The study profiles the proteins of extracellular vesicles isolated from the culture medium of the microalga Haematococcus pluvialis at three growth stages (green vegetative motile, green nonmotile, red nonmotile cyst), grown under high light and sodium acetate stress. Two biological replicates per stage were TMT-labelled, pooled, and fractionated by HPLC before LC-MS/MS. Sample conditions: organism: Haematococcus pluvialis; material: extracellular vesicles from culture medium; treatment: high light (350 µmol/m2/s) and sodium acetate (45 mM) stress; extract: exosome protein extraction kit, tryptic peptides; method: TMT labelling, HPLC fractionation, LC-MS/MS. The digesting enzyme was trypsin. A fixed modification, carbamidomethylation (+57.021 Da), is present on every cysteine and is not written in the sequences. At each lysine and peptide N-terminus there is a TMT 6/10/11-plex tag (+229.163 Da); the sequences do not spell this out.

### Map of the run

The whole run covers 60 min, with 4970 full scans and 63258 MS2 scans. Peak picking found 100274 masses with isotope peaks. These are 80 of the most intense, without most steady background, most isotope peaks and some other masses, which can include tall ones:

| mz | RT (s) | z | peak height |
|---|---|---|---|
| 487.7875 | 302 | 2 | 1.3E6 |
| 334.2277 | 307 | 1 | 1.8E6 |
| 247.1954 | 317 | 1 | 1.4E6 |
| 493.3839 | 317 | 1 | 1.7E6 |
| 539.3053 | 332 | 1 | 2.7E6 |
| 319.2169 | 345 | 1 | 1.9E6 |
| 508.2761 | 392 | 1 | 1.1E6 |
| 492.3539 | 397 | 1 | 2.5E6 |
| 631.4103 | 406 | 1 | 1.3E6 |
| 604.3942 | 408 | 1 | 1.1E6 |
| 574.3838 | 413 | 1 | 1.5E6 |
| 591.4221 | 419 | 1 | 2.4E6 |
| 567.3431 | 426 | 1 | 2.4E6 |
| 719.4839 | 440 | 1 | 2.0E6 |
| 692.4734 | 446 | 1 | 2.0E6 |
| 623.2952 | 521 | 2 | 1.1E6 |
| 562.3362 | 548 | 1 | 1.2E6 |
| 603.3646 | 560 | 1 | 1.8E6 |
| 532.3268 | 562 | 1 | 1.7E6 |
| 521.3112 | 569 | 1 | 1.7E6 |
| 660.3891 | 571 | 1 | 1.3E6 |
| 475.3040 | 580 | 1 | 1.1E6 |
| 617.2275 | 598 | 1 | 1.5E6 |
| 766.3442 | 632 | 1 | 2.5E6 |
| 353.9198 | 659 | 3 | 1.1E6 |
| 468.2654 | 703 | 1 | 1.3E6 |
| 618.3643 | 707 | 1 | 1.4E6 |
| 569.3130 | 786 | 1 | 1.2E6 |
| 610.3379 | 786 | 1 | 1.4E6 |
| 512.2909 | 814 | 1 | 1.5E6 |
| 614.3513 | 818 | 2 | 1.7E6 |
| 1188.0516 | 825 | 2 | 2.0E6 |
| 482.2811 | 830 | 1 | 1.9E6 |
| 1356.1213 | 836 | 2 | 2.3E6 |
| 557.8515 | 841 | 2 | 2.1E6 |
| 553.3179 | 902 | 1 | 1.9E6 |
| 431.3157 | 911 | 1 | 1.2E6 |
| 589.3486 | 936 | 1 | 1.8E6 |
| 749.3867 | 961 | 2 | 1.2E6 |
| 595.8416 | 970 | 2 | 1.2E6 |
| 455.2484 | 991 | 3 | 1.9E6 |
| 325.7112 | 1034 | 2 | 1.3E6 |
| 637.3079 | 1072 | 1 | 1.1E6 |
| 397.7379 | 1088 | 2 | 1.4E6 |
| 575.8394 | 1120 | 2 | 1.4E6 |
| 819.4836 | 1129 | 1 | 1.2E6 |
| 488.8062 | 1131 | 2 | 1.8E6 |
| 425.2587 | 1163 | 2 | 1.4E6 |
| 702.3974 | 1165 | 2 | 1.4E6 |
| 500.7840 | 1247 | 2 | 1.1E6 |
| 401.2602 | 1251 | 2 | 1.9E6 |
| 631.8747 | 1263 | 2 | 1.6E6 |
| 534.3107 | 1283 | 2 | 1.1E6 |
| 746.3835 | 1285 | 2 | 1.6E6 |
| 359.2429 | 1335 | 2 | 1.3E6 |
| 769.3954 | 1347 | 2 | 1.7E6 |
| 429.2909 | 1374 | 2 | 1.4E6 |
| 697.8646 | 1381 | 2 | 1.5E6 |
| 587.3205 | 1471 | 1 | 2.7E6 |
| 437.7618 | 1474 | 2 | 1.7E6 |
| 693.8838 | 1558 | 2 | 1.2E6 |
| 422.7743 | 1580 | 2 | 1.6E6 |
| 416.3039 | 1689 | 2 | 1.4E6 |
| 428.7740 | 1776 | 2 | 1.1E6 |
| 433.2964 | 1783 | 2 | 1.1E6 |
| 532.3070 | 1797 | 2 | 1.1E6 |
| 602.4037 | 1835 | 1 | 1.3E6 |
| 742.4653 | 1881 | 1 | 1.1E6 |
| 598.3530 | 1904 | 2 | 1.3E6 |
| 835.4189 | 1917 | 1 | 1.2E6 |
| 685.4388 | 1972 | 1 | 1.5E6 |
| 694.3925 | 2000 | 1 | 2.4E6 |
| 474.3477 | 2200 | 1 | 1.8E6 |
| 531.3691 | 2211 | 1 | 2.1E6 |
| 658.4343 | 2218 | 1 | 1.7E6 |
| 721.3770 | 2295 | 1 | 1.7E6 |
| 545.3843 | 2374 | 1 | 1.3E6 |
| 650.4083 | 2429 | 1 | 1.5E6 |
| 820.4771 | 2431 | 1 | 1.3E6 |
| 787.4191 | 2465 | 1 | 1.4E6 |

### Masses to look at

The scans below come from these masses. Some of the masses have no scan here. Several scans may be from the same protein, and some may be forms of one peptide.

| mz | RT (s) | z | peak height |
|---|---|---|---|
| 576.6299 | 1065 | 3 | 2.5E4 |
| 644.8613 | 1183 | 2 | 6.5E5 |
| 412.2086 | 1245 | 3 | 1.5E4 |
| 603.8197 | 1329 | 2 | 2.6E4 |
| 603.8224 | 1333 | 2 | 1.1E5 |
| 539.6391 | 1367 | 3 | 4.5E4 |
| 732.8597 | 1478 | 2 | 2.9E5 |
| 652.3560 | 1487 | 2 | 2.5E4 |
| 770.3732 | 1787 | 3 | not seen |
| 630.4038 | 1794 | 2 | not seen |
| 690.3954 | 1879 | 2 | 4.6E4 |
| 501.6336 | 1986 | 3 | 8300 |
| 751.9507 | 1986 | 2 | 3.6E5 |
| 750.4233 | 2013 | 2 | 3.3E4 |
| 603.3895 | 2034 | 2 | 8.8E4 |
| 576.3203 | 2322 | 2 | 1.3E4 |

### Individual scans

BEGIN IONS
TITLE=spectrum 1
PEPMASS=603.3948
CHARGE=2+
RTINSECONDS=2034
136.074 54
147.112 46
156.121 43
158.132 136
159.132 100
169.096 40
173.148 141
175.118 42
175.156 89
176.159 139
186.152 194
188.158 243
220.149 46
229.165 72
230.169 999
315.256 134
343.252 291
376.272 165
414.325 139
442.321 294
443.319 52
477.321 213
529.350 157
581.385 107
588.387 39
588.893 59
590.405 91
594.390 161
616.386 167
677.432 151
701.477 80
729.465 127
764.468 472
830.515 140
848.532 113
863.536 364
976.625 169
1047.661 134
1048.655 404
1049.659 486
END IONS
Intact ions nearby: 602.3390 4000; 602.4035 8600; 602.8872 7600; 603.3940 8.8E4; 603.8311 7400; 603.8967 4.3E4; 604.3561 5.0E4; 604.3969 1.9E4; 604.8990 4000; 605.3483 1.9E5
Call: LVSSLTK
Match confidence: 0.98
From: Gamma-coat protein (HaLaN_05981, A0A699YK76, Haematococcus lacustris)
Interpreted peaks:
376.272 → y1 +K
477.321 → y2 +T
590.405 → y3 +L
677.432 → y4 +S
764.468 → y5 +S
863.536 → y6 +V
343.252 → b1 +L
442.321 → b2 +V
529.350 → b3 +S
616.386 → b4 +S
729.465 → b5 +L
830.515 → b6 +T
315.256 → a1
414.325 → a2
588.387 → a4
701.477 → a5
594.390 → parent-H2O^2
230.169 → cleaved tag

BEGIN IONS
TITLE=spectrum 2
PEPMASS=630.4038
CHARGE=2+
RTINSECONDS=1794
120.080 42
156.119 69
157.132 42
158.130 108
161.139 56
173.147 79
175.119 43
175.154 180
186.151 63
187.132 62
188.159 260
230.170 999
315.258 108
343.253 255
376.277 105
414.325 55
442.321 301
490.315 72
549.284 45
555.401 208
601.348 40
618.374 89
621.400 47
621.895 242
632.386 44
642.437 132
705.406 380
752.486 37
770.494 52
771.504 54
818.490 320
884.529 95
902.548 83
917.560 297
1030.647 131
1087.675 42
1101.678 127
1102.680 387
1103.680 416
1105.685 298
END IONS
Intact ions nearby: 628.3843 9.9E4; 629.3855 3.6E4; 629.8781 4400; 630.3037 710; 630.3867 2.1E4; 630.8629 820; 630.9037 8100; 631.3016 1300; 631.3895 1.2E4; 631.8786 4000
Call: LVLSQNK
Match confidence: 0.99
From: Clathrin heavy chain-like (HaLaN_25104, A0A699ZWN7, Haematococcus lacustris)
Interpreted peaks:
376.277 → y1 +K
490.315 → y2 +N
618.374 → y3 +Q
705.406 → y4 +S
818.490 → y5 +L
917.560 → y6 +V
343.253 → b1 +L
442.321 → b2 +V
555.401 → b3 +L
642.437 → b4 +S
770.494 → b5 +Q
884.529 → b6 +N
601.348 → y3-NH3
752.486 → b5-H2O
315.258 → a1
414.325 → a2
621.400 → parent-H2O^2
621.895 → parent-NH3^2
230.170 → cleaved tag

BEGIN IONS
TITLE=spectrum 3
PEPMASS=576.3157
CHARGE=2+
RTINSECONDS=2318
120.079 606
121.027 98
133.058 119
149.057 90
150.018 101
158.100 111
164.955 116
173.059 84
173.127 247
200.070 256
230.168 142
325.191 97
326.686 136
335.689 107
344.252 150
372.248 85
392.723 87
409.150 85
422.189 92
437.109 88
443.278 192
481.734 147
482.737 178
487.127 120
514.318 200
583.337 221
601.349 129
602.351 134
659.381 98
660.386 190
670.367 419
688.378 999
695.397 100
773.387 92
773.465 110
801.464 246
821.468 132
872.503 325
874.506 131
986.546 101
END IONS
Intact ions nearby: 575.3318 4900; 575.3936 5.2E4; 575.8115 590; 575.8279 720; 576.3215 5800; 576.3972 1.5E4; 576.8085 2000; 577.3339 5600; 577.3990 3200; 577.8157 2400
Call: AAAASSLANF
Match confidence: 0.99
From: Gamma-coat protein (HaLaN_05981, A0A699YK76, Haematococcus lacustris)
Interpreted peaks:
372.248 → b2 +AA
443.278 → b3 +A
514.318 → b4 +A
601.349 → b5 +S
688.378 → b6 +S
801.464 → b7 +L
872.503 → b8 +A
986.546 → b9 +N
583.337 → b5-H2O
670.367 → b6-H2O
344.252 → a2
660.386 → a6
773.465 → a7
120.079 → imm(F)
230.168 → cleaved tag

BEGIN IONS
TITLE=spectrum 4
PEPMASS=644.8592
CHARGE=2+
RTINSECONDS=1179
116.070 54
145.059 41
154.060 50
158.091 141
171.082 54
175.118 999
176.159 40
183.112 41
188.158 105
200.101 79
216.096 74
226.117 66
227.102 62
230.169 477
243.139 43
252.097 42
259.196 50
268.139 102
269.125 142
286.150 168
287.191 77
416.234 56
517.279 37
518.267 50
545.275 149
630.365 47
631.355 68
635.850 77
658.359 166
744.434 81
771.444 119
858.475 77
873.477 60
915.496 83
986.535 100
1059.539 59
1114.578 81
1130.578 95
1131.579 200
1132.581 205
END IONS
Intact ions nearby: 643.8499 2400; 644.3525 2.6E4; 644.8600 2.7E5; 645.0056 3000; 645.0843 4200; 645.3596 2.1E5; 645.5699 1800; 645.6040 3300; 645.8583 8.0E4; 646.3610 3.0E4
Call: GEEIISGAQR
Match confidence: 0.99
From: aspartate--tRNA ligase (HaLaN_05078, A0A699YSF7, Haematococcus lacustris)
Interpreted peaks:
175.118 → y1 +R
518.267 → y5
631.355 → y6 +I
744.434 → y7 +I
873.477 → y8 +E
287.191 → b1 +G
416.234 → b2 +E
545.275 → b3 +E
658.359 → b4 +I
771.444 → b5 +I
858.475 → b6 +S
915.496 → b7 +G
986.535 → b8 +A
158.091 → y1-NH3
286.150 → y2-NH3
259.196 → a1
517.279 → a3
630.365 → a4
635.850 → parent-H2O^2
145.059 → internal-SG
200.101 → internal-AQ
216.096 → internal-SGA
230.169 → cleaved tag

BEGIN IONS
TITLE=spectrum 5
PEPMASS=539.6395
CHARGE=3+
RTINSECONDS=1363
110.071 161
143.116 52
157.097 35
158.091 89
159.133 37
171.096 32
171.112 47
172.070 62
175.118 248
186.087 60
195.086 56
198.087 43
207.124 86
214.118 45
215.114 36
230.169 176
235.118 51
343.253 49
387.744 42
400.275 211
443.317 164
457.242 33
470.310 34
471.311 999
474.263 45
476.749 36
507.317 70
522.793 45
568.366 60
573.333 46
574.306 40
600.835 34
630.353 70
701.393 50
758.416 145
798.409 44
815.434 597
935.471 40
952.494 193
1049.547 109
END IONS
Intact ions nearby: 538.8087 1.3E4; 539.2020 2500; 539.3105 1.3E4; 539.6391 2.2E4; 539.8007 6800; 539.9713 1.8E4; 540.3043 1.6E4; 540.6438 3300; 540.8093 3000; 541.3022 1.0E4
Call: LGAPPHGGAGVGLER
Match confidence: 0.99
From: aspartate--tRNA ligase (HaLaN_05078, A0A699YSF7, Haematococcus lacustris)
Interpreted peaks:
175.118 → y1 +R
474.263 → y4 +GLE
573.333 → y5 +V
630.353 → y6 +G
701.393 → y7 +A
758.416 → y8 +G
815.434 → y9 +G
952.494 → y10 +H
476.749 → y10^2
1049.547 → y11 +P
343.253 → b1 +L
400.275 → b2 +G
471.311 → b3 +A
568.366 → b4 +P
522.793 → b10^2
600.835 → b12^2 +VG
158.091 → y1-NH3
457.242 → y4-NH3
798.409 → y9-NH3
935.471 → y10-NH3
443.317 → a3
143.116 → internal-GL-CO
157.097 → internal-GV
171.112 → internal-GL
186.087 → internal-GGA
195.086 → internal-HG
207.124 → internal-PH-CO
214.118 → internal-GVG
235.118 → internal-PH
110.071 → imm(H)
230.169 → cleaved tag

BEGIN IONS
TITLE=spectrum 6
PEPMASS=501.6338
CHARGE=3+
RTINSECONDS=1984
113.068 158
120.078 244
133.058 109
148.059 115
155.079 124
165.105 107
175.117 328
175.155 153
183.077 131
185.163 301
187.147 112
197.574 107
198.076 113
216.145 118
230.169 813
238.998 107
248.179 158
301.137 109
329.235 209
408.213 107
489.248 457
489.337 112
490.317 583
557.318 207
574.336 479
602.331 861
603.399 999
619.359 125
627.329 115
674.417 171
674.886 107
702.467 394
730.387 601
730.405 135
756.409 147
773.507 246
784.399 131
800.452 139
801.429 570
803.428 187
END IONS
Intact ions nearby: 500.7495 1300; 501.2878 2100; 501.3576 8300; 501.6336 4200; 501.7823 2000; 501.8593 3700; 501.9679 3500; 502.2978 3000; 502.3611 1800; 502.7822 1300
Call: DSGIQAVINK
Match confidence: 0.99
From: Protein GPR107 (HaLaN_07828, A0A699YQM2, Haematococcus lacustris)
Interpreted peaks:
490.317 → y2 +NK
603.399 → y3 +I
702.467 → y4 +V
773.507 → y5 +A
489.248 → b3 +DSG
602.331 → b4 +I
730.387 → b5 +Q
801.429 → b6 +A
784.399 → b6-NH3
574.336 → a4
230.169 → cleaved tag

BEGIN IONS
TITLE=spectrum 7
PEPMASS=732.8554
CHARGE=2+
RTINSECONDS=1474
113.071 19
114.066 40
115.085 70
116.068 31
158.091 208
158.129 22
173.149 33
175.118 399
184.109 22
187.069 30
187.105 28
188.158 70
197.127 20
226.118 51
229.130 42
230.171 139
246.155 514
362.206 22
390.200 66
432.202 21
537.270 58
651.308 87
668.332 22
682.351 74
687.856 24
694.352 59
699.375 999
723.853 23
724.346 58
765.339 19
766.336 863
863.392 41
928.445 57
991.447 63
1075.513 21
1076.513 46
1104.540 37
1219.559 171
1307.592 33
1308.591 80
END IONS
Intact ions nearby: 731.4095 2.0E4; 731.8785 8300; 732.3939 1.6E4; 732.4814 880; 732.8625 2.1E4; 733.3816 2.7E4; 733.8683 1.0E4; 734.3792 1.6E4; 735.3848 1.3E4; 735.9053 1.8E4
Call: CFNDPQIDAR
Match confidence: 0.99
From: Gamma-coat protein (HaLaN_05981, A0A699YK76, Haematococcus lacustris)
Interpreted peaks:
175.118 → y1 +R
246.155 → y2 +A
699.375 → y6
928.445 → y8 +ND
1075.513 → y9 +F
390.200 → b1 +C
537.270 → b2 +F
651.308 → b3 +N
766.336 → b4 +D
863.392 → b5 +P
991.447 → b6 +Q
1104.540 → b7 +I
1219.559 → b8 +D
158.091 → y1-NH3
229.130 → y2-NH3
682.351 → y6-NH3
362.206 → a1
723.853 → parent-H2O^2
724.346 → parent-NH3^2
187.069 → internal-DA
226.118 → internal-PQ
230.171 → cleaved tag

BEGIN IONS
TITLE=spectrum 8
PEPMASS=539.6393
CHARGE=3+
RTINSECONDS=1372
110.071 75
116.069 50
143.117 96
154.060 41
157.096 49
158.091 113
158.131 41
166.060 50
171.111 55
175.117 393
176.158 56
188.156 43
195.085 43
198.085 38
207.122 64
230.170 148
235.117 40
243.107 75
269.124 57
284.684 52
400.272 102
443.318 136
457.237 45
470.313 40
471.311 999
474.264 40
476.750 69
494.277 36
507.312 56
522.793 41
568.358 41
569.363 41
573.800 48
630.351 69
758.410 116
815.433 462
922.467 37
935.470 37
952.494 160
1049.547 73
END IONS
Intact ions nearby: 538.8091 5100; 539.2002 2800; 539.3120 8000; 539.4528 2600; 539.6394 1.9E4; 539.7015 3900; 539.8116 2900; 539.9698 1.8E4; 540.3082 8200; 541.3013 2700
The same precursor as scan 5 and at about the same time. Recurring here: that scan's y1, y4, y6, y8, y9, y10, y10^2 and y11.
Call: LGAPPHGGAGVGLER
Match confidence: 0.99
From: aspartate--tRNA ligase (HaLaN_05078, A0A699YSF7, Haematococcus lacustris)
Interpreted peaks:
175.117 → y1 +R
474.264 → y4 +GLE
630.351 → y6 +GV
758.410 → y8 +GA
815.433 → y9 +G
952.494 → y10 +H
476.750 → y10^2
1049.547 → y11 +P
573.800 → y12^2 +P
400.272 → b2 +LG
471.311 → b3 +A
568.358 → b4 +P
494.277 → b9^2
522.793 → b10^2 +G
158.091 → y1-NH3
457.237 → y4-NH3
935.470 → y10-NH3
443.318 → a3
143.117 → internal-GL-CO
157.096 → internal-GV
171.111 → internal-GL
195.085 → internal-HG
207.122 → internal-PH-CO
235.117 → internal-PH
243.107 → internal-GGAG
110.071 → imm(H)
230.170 → cleaved tag

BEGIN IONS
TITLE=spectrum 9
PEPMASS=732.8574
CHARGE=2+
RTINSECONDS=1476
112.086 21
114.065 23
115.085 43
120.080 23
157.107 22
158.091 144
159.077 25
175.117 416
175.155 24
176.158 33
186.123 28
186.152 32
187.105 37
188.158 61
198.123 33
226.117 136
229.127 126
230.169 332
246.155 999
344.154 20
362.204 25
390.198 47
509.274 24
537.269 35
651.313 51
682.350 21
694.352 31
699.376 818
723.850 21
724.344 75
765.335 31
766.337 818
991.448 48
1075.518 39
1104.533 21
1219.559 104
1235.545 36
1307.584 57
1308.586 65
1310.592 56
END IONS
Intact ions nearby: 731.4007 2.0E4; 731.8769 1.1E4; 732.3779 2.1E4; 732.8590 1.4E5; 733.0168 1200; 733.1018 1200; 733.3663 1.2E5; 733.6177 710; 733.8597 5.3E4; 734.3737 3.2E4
The same precursor as scan 7 and at about the same time. The peaks in common include scan 7's b4, b6, b7, b8, y1, y2, y6 and y9.
Call: CFNDPQIDAR
Match confidence: 0.99
From: Gamma-coat protein (HaLaN_05981, A0A699YK76, Haematococcus lacustris)
Interpreted peaks:
175.117 → y1 +R
246.155 → y2 +A
699.376 → y6
1075.518 → y9 +FND
390.198 → b1 +C
537.269 → b2 +F
651.313 → b3 +N
766.337 → b4 +D
991.448 → b6 +PQ
1104.533 → b7 +I
1219.559 → b8 +D
157.107 → y1-H2O
158.091 → y1-NH3
229.127 → y2-NH3
344.154 → y3-NH3
682.350 → y6-NH3
362.204 → a1
509.274 → a2
723.850 → parent-H2O^2
724.344 → parent-NH3^2
198.123 → internal-PQ-CO
226.117 → internal-PQ
112.086 → imm(R-NH3)
120.080 → imm(F)
230.169 → cleaved tag

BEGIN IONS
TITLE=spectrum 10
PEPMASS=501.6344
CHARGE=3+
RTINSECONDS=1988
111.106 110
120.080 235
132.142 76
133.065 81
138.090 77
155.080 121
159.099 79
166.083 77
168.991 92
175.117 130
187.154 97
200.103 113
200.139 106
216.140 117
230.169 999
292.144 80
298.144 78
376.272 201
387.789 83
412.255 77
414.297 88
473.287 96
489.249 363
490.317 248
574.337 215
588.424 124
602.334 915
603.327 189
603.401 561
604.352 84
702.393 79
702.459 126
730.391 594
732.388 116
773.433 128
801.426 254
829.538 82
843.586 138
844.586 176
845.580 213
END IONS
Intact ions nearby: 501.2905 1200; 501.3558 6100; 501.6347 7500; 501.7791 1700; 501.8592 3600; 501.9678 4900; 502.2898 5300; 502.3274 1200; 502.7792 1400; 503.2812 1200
The same precursor as scan 6 and at about the same time. Shared peaks include scan 6's b3, b4, b5, b6, y2 and y3.
Call: DSGIQAVINK
Match confidence: 0.99
From: Protein GPR107 (HaLaN_07828, A0A699YQM2, Haematococcus lacustris)
Interpreted peaks:
376.272 → y1 +K
490.317 → y2 +N
603.401 → y3 +I
489.249 → b3 +DSG
602.334 → b4 +I
730.391 → b5 +Q
801.426 → b6 +A
473.287 → y2-NH3
574.337 → a4
702.393 → a5
773.433 → a6
200.103 → internal-QA
412.255 → internal-IQAV
230.169 → cleaved tag

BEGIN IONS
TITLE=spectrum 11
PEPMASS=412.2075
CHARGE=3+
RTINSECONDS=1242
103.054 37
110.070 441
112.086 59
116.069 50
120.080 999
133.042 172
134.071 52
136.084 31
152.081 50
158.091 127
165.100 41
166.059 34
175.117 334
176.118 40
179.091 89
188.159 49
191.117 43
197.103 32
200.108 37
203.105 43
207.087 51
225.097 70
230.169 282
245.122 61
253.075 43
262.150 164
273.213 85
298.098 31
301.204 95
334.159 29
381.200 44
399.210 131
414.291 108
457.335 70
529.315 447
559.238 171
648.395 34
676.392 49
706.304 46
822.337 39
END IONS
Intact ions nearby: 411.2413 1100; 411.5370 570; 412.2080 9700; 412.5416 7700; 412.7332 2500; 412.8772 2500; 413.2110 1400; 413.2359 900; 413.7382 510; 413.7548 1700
Call: ALDFCHSR
Match confidence: 0.90
From: non-specific serine/threonine protein kinase (HaLaN_08227, A0A699YSH6, Haematococcus lacustris)
Interpreted peaks:
175.117 → y1 +R
262.150 → y2 +S
399.210 → y3 +H
200.108 → y3^2
559.238 → y4 +C
706.304 → y5 +F
301.204 → b1 +A
414.291 → b2 +L
529.315 → b3 +D
676.392 → b4 +F
158.091 → y1-NH3
245.122 → y2-NH3
381.200 → y3-H2O
273.213 → a1
197.103 → internal-HS-CO
207.087 → internal-HS-H2O
225.097 → internal-HS
110.070 → imm(H)
112.086 → imm(R-NH3)
120.080 → imm(F)
133.042 → imm(C(cam))
230.169 → cleaved tag

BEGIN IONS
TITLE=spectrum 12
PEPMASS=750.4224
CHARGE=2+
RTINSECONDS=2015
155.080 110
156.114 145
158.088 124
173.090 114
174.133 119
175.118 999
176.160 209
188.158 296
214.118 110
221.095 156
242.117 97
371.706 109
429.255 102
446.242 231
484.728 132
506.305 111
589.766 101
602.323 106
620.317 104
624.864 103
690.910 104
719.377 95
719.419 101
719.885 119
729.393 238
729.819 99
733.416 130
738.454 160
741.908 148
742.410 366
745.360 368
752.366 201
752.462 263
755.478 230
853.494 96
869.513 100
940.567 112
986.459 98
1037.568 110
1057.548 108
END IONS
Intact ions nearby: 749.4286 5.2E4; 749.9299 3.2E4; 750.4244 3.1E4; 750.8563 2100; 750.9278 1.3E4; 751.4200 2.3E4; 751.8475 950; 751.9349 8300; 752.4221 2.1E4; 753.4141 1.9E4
Call: SENANPGSLLLR
Match confidence: 0.99
From: Iron-sulfur cluster assembly protein (HaLaN_28336, A0A6A0AAM9, Haematococcus lacustris)
Interpreted peaks:
175.118 → y1 +R
755.478 → y7
869.513 → y8 +N
940.567 → y9 +A
446.242 → b2 +SE
745.360 → b5 +NAN
986.459 → b8 +PGS
738.454 → y7-NH3
1037.568 → y10-NH3
741.908 → parent-NH3^2

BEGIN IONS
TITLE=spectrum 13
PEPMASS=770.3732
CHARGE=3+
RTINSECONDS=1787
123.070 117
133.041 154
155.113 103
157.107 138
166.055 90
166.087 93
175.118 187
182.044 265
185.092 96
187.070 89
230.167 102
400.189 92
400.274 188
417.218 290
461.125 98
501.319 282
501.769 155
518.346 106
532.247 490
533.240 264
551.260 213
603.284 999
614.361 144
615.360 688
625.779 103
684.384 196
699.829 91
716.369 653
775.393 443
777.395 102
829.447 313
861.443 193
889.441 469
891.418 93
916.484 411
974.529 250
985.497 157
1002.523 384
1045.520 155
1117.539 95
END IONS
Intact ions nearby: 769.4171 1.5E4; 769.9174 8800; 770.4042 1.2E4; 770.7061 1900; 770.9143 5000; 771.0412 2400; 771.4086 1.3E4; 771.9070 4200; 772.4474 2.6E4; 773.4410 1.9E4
Call: AVTNCNIDM(+15.99)ESLIADQNR
Match confidence: 0.99
From: Gamma-coat protein (HaLaN_05981, A0A699YK76, Haematococcus lacustris)
Interpreted peaks:
175.118 → y1 +R
417.218 → y3 +QN
532.247 → y4 +D
603.284 → y5 +A
716.369 → y6 +I
829.447 → y7 +L
916.484 → y8 +S
1045.520 → y9 +E
400.274 → b2 +AV
501.319 → b3 +T
615.360 → b4 +N
775.393 → b5 +C
889.441 → b6 +N
1002.523 → b7 +I
1117.539 → b8 +D
157.107 → y1-H2O
400.189 → y3-NH3
985.497 → b7-NH3
861.443 → a6
974.529 → a7
187.070 → internal-AD
133.041 → imm(C(cam))
230.167 → cleaved tag

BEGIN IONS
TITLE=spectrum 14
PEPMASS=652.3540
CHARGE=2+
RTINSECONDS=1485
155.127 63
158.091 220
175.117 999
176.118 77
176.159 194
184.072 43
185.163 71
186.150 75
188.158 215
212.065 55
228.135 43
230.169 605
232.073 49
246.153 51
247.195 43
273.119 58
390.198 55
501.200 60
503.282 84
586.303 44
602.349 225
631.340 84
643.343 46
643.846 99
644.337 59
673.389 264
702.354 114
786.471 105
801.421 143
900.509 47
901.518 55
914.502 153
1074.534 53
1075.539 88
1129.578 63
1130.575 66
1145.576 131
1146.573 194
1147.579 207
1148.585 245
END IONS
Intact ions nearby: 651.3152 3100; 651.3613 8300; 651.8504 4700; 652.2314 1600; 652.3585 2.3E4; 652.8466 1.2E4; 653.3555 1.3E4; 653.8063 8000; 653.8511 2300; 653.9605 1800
Call: CIVAINNDR
Match confidence: 0.99
From: ETF domain-containing protein (HaLaN_22967, A0A6A0A0S2, Haematococcus lacustris)
Interpreted peaks:
175.117 → y1 +R
702.354 → y6
801.421 → y7 +V
914.502 → y8 +I
390.198 → b1 +C
503.282 → b2 +I
602.349 → b3 +V
673.389 → b4 +A
786.471 → b5 +I
900.509 → b6 +N
1129.578 → b8 +ND
158.091 → y1-NH3
273.119 → y2-NH3
501.200 → y4-NH3
643.343 → parent-H2O^2
643.846 → parent-NH3^2
228.135 → internal-IN
230.169 → cleaved tag
1130.575 → b8 M+1

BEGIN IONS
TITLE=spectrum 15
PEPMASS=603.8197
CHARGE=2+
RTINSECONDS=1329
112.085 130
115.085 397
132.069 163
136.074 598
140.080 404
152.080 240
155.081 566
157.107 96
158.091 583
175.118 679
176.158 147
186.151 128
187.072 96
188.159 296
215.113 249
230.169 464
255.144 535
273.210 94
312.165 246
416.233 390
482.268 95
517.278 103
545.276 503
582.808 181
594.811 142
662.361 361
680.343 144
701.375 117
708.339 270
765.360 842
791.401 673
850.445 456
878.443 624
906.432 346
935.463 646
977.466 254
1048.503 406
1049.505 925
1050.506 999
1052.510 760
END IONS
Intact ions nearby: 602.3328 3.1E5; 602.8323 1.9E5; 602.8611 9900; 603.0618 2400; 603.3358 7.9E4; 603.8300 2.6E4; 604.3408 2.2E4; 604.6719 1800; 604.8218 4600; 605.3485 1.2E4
Call: ADEYGLGPR
Match confidence: 0.99
From: Gamma-coat protein (HaLaN_05981, A0A699YK76, Haematococcus lacustris)
Interpreted peaks:
175.118 → y1 +R
662.361 → y6
791.401 → y7 +E
906.432 → y8 +D
416.233 → b2 +AD
545.276 → b3 +E
708.339 → b4 +Y
765.360 → b5 +G
878.443 → b6 +L
935.463 → b7 +G
157.107 → y1-H2O
158.091 → y1-NH3
255.144 → y2-NH3
312.165 → y3-NH3
482.268 → y5-NH3
273.210 → a1
517.278 → a3
680.343 → a4
850.445 → a6
594.811 → parent-H2O^2
155.081 → internal-GP
112.085 → imm(R-NH3)
136.074 → imm(Y)
230.169 → cleaved tag

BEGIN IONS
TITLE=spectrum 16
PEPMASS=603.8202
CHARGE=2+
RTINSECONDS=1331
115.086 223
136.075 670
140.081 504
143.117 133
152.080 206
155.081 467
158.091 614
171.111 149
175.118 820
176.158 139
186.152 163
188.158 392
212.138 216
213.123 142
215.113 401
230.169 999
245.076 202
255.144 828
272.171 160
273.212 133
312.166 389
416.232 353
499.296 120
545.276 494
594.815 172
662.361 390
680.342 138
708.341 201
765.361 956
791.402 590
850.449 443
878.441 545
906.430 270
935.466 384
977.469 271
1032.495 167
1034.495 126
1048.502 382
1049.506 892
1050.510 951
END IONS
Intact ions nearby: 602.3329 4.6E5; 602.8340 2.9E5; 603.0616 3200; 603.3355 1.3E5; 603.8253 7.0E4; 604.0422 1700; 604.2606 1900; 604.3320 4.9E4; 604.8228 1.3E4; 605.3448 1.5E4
Same precursor as scan 15 and at about the same time. The peaks in common include scan 15's b4, b5, b6, b7, y1, y6, y7 and y8.
Call: ADEYGLGPR
Match confidence: 0.99
From: Gamma-coat protein (HaLaN_05981, A0A699YK76, Haematococcus lacustris)
Interpreted peaks:
175.118 → y1 +R
272.171 → y2 +P
499.296 → y5 +GLG
662.361 → y6 +Y
791.402 → y7 +E
906.430 → y8 +D
416.232 → b2 +AD
545.276 → b3 +E
708.341 → b4 +Y
765.361 → b5 +G
878.441 → b6 +L
935.466 → b7 +G
158.091 → y1-NH3
255.144 → y2-NH3
312.166 → y3-NH3
273.212 → a1
680.342 → a4
850.449 → a6
594.815 → parent-H2O^2
143.117 → internal-GL-CO
155.081 → internal-GP
171.111 → internal-GL
245.076 → internal-DE
136.075 → imm(Y)
230.169 → cleaved tag

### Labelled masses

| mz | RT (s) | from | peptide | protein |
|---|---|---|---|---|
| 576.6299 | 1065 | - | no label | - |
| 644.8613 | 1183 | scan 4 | GEEIISGAQR | aspartate--tRNA ligase (A0A699YSF7) |
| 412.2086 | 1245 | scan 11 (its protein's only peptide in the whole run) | ALDFCHSR | non-specific serine/threonine protein kinase (A0A699YSH6) (rests on one peptide) |
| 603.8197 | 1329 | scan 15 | ADEYGLGPR | Gamma-coat protein (A0A699YK76) |
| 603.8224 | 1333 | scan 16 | ADEYGLGPR | Gamma-coat protein (A0A699YK76) |
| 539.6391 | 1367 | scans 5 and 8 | LGAPPHGGAGVGLER | aspartate--tRNA ligase (A0A699YSF7) |
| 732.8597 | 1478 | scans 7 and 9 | CFNDPQIDAR | Gamma-coat protein (A0A699YK76) |
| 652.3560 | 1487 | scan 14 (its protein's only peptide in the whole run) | CIVAINNDR | ETF domain-containing protein (A0A6A0A0S2) (rests on one peptide) |
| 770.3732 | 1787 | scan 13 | AVTNCNIDM(+15.99)ESLIADQNR | Gamma-coat protein (A0A699YK76) |
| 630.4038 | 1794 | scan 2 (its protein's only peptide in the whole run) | LVLSQNK | Clathrin heavy chain-like (A0A699ZWN7) (rests on one peptide) |
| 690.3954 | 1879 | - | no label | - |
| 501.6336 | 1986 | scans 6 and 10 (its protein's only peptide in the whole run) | DSGIQAVINK | Protein GPR107 (A0A699YQM2) (rests on one peptide) |
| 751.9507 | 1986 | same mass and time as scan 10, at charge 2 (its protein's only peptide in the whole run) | DSGIQAVINK | Protein GPR107 (A0A699YQM2) (rests on one peptide) |
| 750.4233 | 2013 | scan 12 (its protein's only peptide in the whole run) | SENANPGSLLLR | Iron-sulfur cluster assembly protein (A0A6A0AAM9) (rests on one peptide) |
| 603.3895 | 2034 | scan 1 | LVSSLTK | Gamma-coat protein (A0A699YK76) |
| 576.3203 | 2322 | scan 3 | AAAASSLANF | Gamma-coat protein (A0A699YK76) |

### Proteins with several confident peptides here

- Scans 1, 3, 7, 9, 13, 15 and 16: 5 peptides of Gamma-coat protein (HaLaN_05981, A0A699YK76, Haematococcus lacustris). These scans cover residues 19-28, 200-206, 337-354, 487-496 and 920-928 of its 1012 residues.
- Scans 4, 5 and 8: 2 peptides of aspartate--tRNA ligase (HaLaN_05078, A0A699YSF7, Haematococcus lacustris). These scans cover residues 192-201 and 231-245 of its 271 residues.